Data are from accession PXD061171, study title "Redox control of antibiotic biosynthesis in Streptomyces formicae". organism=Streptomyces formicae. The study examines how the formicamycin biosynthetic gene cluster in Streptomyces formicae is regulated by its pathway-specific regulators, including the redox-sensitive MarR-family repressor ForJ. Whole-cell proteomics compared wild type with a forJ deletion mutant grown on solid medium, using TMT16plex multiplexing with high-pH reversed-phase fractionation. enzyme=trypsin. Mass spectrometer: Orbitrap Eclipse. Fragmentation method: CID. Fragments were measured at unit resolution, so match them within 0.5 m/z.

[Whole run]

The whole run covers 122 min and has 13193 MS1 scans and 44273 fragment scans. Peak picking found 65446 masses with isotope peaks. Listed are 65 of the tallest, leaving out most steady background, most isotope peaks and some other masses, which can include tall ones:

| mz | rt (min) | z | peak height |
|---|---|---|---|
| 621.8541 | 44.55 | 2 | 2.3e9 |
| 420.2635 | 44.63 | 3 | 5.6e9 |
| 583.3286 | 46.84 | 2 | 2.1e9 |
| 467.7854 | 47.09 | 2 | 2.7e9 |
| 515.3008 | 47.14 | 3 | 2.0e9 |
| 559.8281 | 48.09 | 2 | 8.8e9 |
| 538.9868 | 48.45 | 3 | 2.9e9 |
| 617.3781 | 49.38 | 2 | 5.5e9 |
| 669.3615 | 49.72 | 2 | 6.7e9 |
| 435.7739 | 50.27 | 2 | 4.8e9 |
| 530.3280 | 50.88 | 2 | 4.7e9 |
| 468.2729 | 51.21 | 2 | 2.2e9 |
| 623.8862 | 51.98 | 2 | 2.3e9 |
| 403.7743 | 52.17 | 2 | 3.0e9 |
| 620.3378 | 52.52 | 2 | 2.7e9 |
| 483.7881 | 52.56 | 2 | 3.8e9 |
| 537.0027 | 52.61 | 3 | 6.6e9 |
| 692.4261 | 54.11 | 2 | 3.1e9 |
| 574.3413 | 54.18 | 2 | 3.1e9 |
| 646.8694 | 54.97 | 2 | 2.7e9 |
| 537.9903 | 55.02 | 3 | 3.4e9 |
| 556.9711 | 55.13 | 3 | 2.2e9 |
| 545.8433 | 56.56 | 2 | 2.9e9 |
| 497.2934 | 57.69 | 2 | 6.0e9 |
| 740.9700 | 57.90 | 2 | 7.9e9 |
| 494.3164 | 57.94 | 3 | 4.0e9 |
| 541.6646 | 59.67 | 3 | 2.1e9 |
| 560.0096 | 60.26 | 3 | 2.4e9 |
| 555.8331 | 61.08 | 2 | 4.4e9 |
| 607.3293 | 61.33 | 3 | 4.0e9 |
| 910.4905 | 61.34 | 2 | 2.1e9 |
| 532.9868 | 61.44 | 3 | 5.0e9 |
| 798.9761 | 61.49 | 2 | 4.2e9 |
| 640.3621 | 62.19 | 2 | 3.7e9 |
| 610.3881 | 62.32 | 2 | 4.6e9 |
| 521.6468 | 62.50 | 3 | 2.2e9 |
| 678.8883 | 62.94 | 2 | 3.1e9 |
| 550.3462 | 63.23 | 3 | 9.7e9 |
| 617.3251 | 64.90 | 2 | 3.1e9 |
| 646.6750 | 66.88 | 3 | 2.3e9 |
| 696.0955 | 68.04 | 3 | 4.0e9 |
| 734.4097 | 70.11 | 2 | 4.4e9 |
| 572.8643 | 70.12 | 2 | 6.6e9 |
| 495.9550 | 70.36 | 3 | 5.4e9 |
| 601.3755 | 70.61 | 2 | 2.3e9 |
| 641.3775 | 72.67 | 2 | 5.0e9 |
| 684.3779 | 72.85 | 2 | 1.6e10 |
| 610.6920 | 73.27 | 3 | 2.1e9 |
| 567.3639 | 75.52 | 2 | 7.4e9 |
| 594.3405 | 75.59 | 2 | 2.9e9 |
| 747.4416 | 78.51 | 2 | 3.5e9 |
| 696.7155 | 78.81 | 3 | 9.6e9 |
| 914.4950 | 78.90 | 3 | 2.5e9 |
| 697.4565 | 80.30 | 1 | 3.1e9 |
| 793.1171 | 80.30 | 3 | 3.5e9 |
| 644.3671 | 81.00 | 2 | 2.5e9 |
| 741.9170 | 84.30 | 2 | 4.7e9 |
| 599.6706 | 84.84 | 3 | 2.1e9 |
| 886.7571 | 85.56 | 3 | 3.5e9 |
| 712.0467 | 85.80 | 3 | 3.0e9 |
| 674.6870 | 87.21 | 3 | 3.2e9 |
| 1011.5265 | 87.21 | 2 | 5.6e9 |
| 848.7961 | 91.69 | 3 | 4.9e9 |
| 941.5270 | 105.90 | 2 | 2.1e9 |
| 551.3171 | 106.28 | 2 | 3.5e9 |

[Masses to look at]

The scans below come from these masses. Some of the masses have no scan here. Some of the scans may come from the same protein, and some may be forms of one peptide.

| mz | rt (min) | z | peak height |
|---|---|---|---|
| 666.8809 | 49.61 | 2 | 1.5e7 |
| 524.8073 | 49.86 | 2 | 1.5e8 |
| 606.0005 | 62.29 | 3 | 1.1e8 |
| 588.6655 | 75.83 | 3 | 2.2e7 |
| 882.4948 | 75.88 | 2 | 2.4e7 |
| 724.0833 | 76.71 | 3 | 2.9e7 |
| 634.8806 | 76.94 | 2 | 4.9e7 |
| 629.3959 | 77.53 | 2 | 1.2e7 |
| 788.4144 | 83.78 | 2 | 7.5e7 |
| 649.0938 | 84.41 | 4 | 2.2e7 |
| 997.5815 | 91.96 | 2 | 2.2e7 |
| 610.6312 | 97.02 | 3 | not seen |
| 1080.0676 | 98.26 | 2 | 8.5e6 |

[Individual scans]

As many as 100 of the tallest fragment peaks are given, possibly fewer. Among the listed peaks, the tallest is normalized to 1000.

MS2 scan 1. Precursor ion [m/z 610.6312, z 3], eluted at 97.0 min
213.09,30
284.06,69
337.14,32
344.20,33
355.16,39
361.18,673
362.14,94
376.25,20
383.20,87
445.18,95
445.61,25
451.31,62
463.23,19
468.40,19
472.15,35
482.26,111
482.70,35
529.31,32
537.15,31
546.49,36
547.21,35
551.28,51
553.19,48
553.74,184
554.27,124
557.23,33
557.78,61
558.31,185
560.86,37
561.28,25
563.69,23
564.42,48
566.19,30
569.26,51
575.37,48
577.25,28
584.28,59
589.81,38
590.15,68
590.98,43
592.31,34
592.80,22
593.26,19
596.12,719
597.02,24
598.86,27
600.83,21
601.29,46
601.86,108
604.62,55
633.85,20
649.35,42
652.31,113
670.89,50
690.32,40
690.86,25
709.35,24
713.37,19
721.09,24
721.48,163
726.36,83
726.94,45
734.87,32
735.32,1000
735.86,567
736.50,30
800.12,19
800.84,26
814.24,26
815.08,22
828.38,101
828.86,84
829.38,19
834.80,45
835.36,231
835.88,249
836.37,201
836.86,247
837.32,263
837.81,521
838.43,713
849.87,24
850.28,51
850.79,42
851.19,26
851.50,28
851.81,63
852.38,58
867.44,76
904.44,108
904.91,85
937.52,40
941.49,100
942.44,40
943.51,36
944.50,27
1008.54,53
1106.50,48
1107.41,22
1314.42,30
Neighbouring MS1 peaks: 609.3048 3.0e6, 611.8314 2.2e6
Fragment ions: none
Interpretation: no confident match

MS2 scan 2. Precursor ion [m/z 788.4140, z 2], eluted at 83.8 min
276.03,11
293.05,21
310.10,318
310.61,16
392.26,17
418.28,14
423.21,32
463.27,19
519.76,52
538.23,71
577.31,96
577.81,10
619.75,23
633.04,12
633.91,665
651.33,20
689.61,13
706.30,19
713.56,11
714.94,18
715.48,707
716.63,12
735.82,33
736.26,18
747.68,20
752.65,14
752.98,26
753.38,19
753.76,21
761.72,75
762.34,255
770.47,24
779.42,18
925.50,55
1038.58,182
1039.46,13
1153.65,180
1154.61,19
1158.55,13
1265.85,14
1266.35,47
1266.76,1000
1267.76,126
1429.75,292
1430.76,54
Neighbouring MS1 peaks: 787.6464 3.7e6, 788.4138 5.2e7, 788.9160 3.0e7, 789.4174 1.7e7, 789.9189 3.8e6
Fragment ions: b8 1266.76; y2 310.10; b9 1429.75; b4 762.34; b6 1038.58; b7 1153.65; b8 isotope 1267.76; y4 538.23; b5 925.50; b9 isotope 1430.76; y3 423.21; y2-NH3 293.05; y5 651.33; b7 isotope 1154.61; b1 418.28; b6 isotope 1039.46
Interpretation: [+304.2071]-LQTDYIDIYQ (confidence 99%)
From: L-fuco-beta-pyranose dehydrogenase (KY5_3612, A0A291QA16)

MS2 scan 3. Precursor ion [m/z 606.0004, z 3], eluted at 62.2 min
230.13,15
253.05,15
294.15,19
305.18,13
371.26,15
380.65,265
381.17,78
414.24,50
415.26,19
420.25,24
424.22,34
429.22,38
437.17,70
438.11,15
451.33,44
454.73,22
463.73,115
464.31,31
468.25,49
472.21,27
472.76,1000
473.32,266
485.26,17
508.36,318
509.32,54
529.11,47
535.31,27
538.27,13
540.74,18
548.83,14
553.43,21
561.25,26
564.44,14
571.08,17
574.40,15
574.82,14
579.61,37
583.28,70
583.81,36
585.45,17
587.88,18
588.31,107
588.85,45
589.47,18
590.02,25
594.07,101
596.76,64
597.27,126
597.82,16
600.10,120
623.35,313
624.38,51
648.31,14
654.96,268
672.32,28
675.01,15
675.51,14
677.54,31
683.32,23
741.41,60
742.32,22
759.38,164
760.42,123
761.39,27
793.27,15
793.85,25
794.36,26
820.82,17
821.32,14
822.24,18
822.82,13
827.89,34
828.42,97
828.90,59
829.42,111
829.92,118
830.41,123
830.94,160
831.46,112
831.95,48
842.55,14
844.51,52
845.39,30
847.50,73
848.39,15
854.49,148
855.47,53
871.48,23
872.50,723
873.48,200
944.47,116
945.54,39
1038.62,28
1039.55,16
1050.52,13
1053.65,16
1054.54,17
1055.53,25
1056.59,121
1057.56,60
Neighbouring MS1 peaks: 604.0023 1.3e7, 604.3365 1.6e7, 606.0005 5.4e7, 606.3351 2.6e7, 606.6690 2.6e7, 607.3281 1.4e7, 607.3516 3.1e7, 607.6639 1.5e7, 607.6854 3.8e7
Fragment ions: y6 2+ 472.76; b5 872.50; y2 508.36; y3 623.35; b9 2+ 654.96; y4 2+ or b4 2+ 380.65; b5 isotope 873.48; b4 759.38; b5-H2O 854.49; b8 2+ or b2-H2O 597.27; y5-NH3 830.41; y4 760.42; b7 1056.59; precursor-H2O 3+ 600.10; y6 944.47; y6-H2O 2+ 463.73; y5-H2O 829.42; b8-H2O 2+ 588.31; y5 847.50; b4-H2O 741.41; y2 isotope 509.32; b5-H2O isotope 855.47; y3 isotope 624.38; b1 468.25; y1 451.33; y6 isotope 945.54; y5 2+ 424.22; b3 672.32; y4 isotope 761.39; b10 2+ 683.32; b4-H2O isotope 742.32; y5 isotope 848.39
Interpretation: [+304.2071]-YFGSIPSHDGK[+304.2071] (confidence 99%)
From: Zinc protease (KY5_5973, A0A291QH06)

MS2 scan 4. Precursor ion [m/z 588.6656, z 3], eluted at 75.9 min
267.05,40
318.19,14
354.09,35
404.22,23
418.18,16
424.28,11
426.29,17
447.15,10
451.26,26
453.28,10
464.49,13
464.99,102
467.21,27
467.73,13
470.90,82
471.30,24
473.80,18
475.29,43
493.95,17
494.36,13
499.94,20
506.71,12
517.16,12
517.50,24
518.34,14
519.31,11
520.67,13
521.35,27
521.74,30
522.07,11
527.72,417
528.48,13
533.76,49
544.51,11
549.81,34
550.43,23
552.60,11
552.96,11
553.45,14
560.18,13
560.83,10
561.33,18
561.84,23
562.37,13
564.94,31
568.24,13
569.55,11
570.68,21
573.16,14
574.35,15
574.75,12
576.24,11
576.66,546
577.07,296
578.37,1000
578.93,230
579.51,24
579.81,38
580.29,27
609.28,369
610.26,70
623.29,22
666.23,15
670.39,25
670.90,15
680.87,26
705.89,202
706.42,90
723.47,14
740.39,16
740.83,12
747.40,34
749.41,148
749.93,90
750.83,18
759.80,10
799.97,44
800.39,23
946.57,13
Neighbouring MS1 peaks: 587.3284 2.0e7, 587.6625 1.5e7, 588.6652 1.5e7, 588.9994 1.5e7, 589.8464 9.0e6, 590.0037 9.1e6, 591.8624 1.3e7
Fragment ions: b5 2+ 578.37; y6 609.28; b8 2+ 705.89; b9 2+ 749.41; y6 isotope 610.26; b10 2+ 799.97; y2 267.05; y3 354.09; y8 2+ 549.81; y7 2+ 521.35; y10 2+ 680.87; b7 2+ 670.39; b1 404.22; y9 2+ 623.29
Interpretation: [+304.2071]-VDFGK[+304.2071]PSASTF (confidence 99%)
From: MucB/RseB N-terminal domain-containing protein (KY5_4729, A0A291QE18)

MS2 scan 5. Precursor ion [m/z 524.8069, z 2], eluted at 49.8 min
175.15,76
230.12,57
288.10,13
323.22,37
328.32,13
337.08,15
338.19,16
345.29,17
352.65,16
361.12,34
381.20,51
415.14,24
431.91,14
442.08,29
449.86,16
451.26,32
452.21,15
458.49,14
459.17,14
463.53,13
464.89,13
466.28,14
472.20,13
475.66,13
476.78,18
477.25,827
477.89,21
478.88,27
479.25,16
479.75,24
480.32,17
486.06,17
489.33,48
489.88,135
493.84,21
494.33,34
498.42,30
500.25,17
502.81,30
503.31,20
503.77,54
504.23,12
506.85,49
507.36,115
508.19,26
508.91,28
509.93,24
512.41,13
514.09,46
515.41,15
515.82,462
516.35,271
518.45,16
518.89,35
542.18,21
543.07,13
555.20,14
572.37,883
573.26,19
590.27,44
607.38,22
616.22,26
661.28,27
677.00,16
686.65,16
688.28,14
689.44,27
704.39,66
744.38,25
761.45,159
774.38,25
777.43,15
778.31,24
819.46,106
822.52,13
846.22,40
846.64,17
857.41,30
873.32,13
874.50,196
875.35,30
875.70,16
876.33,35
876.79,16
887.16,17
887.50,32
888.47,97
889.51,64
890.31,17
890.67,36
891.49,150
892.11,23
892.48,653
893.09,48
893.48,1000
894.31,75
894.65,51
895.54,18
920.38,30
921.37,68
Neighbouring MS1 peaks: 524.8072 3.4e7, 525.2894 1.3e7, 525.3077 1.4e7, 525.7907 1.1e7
Fragment ions: y5 572.37; b2 477.25; precursor-H2O 2+ 515.82; b6 874.50; b5 761.45; y1 175.15; b4 704.39; b3 590.27; b6-NH3 857.41; b6 isotope 875.35; b5-NH3 744.38; y5 isotope 573.26
Interpretation: [+304.2071]-GDLNGLR (confidence 90%)
From: MucB/RseB N-terminal domain-containing protein (KY5_4729, A0A291QE18)

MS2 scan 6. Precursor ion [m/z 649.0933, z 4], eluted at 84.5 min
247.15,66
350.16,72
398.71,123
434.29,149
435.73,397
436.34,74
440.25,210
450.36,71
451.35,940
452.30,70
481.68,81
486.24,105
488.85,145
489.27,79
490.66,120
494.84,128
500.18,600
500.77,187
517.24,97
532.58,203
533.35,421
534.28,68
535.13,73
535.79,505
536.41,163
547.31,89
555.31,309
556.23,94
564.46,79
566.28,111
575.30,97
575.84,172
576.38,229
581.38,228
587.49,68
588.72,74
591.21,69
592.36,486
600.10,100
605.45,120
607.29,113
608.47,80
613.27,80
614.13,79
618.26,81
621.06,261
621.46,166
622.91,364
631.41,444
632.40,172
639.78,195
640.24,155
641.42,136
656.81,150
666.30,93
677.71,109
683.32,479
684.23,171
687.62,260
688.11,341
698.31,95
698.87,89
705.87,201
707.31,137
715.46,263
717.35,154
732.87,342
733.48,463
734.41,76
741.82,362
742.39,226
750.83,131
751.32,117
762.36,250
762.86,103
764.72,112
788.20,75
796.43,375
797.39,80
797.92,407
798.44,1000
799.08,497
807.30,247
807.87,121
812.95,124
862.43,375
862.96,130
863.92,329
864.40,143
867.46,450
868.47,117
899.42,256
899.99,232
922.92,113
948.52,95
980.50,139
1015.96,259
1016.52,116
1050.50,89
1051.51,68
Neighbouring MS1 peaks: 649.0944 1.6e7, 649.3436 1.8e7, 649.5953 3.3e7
Fragment ions: b6 2+ 500.18; b7 2+ 535.79; b8 2+ 592.36; y6 683.32; b4 733.48; y8 867.46; b2 533.35; y15 2+ 797.92; b5 2+ 435.73; y16 2+ 862.43; y7 796.43; b13 2+ 863.92; y5 555.31; b4-H2O 715.46; b14 2+ 899.42; y14 2+ 762.36; a3 576.38; y4 440.25; y13 2+ 705.87; y6 isotope 684.23; b9 2+ 656.81; y8 2+ 434.29; y9 980.50; b10 2+ 707.31; b11 2+ 750.83; y8 isotope 868.47; y5 isotope 556.23; y6-NH3 666.30; y10 2+ 547.31; y7 isotope 797.39; b4 isotope 734.41; b2 isotope 534.28
Interpretation: [+304.2071]-LDAEHEAIETSLLALQDHAGR (confidence 85%) or [+304.2071]-LGEEHEAIETSLLALQDHAGR (confidence 10%)
Another sequence also explains some of the peaks.
From: Uncharacterized protein (KY5_2807, A0A291Q8L1)

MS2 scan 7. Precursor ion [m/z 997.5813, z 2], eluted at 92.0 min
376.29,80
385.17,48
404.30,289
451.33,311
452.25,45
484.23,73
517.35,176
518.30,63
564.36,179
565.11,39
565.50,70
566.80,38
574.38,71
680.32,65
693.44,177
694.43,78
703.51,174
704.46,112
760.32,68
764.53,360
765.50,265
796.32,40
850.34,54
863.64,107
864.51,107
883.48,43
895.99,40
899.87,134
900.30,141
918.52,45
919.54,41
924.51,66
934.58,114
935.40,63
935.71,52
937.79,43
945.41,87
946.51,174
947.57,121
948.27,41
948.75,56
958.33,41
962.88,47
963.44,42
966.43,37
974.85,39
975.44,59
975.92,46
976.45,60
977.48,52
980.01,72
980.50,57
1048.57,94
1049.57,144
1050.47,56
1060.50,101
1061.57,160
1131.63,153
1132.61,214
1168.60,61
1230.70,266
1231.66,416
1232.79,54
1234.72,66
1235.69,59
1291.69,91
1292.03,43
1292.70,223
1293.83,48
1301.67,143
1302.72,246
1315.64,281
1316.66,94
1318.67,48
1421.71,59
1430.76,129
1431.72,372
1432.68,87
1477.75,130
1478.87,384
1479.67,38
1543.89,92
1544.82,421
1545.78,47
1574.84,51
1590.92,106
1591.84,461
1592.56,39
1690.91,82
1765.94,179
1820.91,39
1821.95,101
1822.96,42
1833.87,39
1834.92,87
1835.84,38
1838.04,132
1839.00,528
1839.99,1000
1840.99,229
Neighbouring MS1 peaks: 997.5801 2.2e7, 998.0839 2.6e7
Fragment ions: y4 764.53; y1 451.33; b1 404.30; b9 1230.70; y2 564.36; y3 693.44; b2 517.35; b6 946.51; b4 703.51; b8 1131.63; b10 1301.67; y11 1477.75; b11 1430.76; b6 isotope 947.57; y6 934.58; y5 863.64; y12 1590.92; b7 1060.50; y7 1048.57; b12 1543.89; y9 1291.69; a1 376.29; y3 isotope 694.43; b3 574.38; b5 760.32; y8 1234.72; b2 isotope 518.30; y6 isotope 935.40; y8 isotope 1235.69; y1 isotope 452.25; a6 918.52
Interpretation: [+304.2071]-VIGEGWNAVAELK[+304.2071] (confidence 99%)
From: MucB/RseB N-terminal domain-containing protein (KY5_4729, A0A291QE18)

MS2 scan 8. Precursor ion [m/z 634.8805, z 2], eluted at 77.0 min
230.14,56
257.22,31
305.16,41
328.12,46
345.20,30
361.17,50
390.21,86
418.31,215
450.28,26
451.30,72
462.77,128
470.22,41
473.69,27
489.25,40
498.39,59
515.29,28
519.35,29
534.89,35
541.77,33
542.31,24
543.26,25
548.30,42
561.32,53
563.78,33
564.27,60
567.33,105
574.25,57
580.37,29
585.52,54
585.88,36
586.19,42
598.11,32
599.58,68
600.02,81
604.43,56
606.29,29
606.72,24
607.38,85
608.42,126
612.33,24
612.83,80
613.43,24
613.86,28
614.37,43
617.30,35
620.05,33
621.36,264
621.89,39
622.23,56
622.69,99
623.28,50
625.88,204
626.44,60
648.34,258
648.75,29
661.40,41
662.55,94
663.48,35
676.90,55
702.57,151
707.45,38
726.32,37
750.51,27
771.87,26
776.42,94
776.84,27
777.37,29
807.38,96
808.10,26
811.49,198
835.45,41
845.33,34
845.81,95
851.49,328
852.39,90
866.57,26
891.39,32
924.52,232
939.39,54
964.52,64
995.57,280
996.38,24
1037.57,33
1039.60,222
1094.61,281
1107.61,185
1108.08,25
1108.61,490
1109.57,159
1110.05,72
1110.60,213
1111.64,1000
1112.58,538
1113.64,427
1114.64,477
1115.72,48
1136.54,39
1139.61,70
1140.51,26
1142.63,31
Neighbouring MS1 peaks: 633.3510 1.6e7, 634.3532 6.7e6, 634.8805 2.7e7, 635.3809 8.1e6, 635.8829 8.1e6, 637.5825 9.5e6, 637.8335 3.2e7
Fragment ions: y7 851.49; b7 1094.61; b6 995.57; y5 621.36; b3 648.34; b5 924.52; b1 418.31; precursor-H2O 2+ 625.88; b4 811.49; y7 isotope 852.39; a1 390.21; y3 345.20; b2 519.35; y6 750.51; b6 isotope 996.38
Interpretation: [+304.2071]-ITEYLAVR (confidence 99%)
From: Lon protease (lon, A0ABY3WGJ4)

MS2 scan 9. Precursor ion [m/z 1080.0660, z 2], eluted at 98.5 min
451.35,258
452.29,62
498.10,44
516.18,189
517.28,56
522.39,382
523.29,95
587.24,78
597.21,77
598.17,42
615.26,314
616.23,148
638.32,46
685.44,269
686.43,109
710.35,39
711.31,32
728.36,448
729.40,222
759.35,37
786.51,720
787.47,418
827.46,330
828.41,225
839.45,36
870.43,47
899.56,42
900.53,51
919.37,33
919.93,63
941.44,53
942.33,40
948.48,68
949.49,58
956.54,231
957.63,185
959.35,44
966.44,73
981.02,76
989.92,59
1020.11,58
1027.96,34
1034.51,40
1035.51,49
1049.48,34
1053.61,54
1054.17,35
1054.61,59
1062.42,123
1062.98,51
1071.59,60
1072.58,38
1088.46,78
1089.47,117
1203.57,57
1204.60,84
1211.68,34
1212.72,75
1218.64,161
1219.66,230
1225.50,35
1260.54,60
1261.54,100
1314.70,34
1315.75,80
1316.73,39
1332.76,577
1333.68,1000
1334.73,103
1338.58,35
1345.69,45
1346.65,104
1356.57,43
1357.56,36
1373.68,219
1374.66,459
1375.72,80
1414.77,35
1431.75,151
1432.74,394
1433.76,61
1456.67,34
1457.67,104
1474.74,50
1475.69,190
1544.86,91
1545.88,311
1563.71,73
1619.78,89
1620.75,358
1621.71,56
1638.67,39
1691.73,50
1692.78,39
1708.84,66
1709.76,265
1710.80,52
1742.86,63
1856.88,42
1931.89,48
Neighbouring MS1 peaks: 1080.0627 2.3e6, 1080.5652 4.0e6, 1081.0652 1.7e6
Fragment ions: none
Interpretation: unidentified

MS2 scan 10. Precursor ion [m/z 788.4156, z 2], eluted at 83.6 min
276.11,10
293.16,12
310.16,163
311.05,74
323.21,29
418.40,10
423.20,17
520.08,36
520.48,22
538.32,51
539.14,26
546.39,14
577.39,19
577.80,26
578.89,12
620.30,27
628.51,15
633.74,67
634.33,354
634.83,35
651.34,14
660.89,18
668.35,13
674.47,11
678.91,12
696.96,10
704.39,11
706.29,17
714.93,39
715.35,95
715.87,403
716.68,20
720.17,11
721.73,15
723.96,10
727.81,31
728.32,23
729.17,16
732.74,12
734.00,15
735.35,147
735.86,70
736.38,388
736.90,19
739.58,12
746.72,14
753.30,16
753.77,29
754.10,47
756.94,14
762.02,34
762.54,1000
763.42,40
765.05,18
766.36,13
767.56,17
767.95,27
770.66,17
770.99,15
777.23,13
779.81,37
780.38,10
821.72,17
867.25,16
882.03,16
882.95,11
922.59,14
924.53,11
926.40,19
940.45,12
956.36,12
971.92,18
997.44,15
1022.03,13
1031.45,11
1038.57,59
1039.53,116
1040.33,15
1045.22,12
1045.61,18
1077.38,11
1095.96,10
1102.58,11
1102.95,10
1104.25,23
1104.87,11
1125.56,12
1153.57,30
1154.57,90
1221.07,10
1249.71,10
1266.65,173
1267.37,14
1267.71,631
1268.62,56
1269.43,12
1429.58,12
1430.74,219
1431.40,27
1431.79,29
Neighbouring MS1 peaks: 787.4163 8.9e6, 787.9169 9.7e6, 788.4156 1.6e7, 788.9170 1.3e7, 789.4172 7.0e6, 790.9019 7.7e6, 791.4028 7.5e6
Same precursor as scan 2 and at about the same time. The peaks in common include that scan's b4, b6, b7, b8, y2 and y4.
Fragment ions: b4 762.54; y5-NH3 634.33; b8 1266.65; y2 310.16; b6 1038.57; y4 538.32; b4 isotope 763.42; b7 1153.57
Interpretation: [+304.2071]-LQTDYIDIYQ (confidence 99%)
From: L-fuco-beta-pyranose dehydrogenase (KY5_3612, A0A291QA16)

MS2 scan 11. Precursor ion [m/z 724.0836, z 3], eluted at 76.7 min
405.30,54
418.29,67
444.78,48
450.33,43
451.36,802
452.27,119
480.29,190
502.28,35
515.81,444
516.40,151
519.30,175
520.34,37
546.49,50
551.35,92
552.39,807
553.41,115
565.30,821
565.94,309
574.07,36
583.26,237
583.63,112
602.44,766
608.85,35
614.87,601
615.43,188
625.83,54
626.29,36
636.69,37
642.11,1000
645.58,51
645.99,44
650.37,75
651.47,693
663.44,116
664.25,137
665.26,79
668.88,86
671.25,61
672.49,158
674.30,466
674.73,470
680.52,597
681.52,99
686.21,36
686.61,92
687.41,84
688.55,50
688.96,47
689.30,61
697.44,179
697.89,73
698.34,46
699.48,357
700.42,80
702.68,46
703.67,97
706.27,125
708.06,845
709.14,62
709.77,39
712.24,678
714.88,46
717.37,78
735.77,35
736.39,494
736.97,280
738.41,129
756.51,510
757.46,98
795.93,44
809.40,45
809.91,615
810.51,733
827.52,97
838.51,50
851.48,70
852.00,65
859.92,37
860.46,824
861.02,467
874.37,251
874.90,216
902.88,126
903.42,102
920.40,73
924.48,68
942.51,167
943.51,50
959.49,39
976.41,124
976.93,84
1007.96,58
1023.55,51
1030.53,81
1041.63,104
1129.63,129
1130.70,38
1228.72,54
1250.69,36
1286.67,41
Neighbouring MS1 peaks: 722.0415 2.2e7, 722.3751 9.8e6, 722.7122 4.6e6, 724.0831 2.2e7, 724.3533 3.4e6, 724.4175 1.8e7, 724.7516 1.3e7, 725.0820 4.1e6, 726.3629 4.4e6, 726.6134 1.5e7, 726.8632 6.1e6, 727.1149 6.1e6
Fragment ions: y10 2+ 642.11; b13 2+ 708.06; b16 2+ 860.46; b10 2+ 565.30; y2 552.39; y1 451.36; b15 2+ 809.91; b11 2+ 614.87; y4 756.51; b14 2+ 736.39; b9 2+ 515.81; y3 699.48; b8 2+ 480.29; b2 519.30; y6 942.51; b12 2+ 672.49; b10 1129.63; y4-H2O 738.41; y1 isotope 452.27; b12-H2O 2+ 663.44; y2 isotope 553.41; y7 1041.63; y4 isotope 757.46; y5 827.52; b9 1030.53; y3 isotope 700.42; b1 418.29; b11 1228.72; y6 isotope 943.51; b8 959.49; b10 isotope 1130.70; b2 isotope 520.34
Interpretation: [+304.2071]-LTPASGGAAVVDAGFTK[+304.2071] (confidence 99%)
From: MucB/RseB N-terminal domain-containing protein (KY5_4729, A0A291QE18)

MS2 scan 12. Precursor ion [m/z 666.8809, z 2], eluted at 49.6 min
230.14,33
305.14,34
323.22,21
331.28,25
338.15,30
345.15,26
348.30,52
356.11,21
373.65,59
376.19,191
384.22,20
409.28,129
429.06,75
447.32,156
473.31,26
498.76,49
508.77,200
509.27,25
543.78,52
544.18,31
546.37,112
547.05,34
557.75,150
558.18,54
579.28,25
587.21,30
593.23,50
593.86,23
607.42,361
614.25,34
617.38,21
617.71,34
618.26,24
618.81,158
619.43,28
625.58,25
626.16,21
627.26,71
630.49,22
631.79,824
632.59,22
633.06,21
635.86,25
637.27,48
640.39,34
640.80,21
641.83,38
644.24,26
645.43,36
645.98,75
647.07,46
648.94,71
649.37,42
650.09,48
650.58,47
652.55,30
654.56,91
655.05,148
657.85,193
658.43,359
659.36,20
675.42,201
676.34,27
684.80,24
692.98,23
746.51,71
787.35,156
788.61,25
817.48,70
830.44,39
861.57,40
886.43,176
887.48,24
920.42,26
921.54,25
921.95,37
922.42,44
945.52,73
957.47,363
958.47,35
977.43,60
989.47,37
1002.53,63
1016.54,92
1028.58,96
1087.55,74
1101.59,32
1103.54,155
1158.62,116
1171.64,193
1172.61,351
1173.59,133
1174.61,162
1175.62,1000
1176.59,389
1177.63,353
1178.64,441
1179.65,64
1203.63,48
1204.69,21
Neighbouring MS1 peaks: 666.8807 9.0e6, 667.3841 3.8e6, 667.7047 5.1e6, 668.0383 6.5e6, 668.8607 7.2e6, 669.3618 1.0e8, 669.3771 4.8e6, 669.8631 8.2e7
Fragment ions: y10 957.47; b4 675.42; precursor-H2O 2+ 657.85; b1 376.19; y9 886.43; y8 787.35; b2 447.32; b10 1158.62; b3 546.37; b8 1016.54; b9 1087.55; b7 945.52; b5 746.51; b6 817.48; a1 348.30; y10 isotope 958.47; y6 587.21; b4 isotope 676.34; y9 isotope 887.48
Interpretation: [+304.2071]-AAVEAAQAAAR (confidence 99%)
From: Lon protease (lon, A0ABY3WGJ4)

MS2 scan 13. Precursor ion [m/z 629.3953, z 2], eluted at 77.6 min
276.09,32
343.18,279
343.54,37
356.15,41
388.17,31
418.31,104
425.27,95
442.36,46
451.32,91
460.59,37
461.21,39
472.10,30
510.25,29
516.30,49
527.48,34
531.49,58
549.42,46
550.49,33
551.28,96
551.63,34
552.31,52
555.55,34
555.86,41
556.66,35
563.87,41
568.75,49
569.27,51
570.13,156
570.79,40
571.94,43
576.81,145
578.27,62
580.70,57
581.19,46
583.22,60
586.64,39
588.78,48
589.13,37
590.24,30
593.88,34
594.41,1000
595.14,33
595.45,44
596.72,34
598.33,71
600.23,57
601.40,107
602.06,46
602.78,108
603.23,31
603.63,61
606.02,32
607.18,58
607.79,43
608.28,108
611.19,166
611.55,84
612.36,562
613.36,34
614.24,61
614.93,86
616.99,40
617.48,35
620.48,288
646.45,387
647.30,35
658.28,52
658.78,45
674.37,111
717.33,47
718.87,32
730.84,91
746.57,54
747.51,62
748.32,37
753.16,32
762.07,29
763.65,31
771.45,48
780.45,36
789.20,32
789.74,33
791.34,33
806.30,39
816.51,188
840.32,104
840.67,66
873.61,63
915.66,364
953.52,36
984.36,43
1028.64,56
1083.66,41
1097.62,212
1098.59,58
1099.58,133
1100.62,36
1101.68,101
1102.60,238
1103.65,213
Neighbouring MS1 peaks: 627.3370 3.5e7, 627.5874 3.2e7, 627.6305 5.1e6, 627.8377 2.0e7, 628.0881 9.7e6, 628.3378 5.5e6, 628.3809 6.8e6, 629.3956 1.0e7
Fragment ions: y6 612.36; b3 646.45; precursor-H2O 2+ 620.48; b5 816.51; b1 418.31; y4-NH3 425.27; y4 442.36; b8 1083.66; b3 isotope 647.30; y6 isotope 613.36
Interpretation: [+304.2071]-ILDAVPAVR (confidence 95%)
From: Putative two-component system response regulator (KY5_6664, A0A291QJD3)

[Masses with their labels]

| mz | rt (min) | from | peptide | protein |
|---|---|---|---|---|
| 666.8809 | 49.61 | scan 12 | [+304.2071]-AAVEAAQAAAR | lon |
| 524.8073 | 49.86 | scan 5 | [+304.2071]-GDLNGLR | MucB/RseB N-terminal domain-containing protein (A0A291QE18) |
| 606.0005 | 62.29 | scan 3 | [+304.2071]-YFGSIPSHDGK[+304.2071] | Zinc protease (A0A291QH06) |
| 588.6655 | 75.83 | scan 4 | [+304.2071]-VDFGK[+304.2071]PSASTF | MucB/RseB N-terminal domain-containing protein (A0A291QE18) |
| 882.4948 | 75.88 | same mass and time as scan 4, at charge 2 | [+304.2071]-VDFGK[+304.2071]PSASTF | MucB/RseB N-terminal domain-containing protein (A0A291QE18) |
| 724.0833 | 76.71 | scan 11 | [+304.2071]-LTPASGGAAVVDAGFTK[+304.2071] | MucB/RseB N-terminal domain-containing protein (A0A291QE18) |
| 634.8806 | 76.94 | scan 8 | [+304.2071]-ITEYLAVR | lon |
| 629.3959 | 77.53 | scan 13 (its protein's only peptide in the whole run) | [+304.2071]-ILDAVPAVR | Putative two-component system response regulator (A0A291QJD3) (rests on one peptide) |
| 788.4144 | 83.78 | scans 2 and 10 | [+304.2071]-LQTDYIDIYQ | L-fuco-beta-pyranose dehydrogenase (A0A291QA16) |
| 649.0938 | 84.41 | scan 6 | [+304.2071]-LDAEHEAIETSLLALQDHAGR | Uncharacterized protein (A0A291Q8L1) |
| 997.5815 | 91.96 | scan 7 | [+304.2071]-VIGEGWNAVAELK[+304.2071] | MucB/RseB N-terminal domain-containing protein (A0A291QE18) |
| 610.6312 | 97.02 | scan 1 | unlabelled | - |
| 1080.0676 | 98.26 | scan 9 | unlabelled | - |

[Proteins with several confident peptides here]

- Scans 4, 5, 7 and 11: 4 peptides of MucB/RseB N-terminal domain-containing protein (KY5_4729, A0A291QE18). These scans cover residues 265-292 and 328-347 of its 418 residues.
- Scans 8 and 12: 2 peptides of Lon protease (lon, A0ABY3WGJ4). These scans cover residues 41-51 and 338-345 of its 804 residues.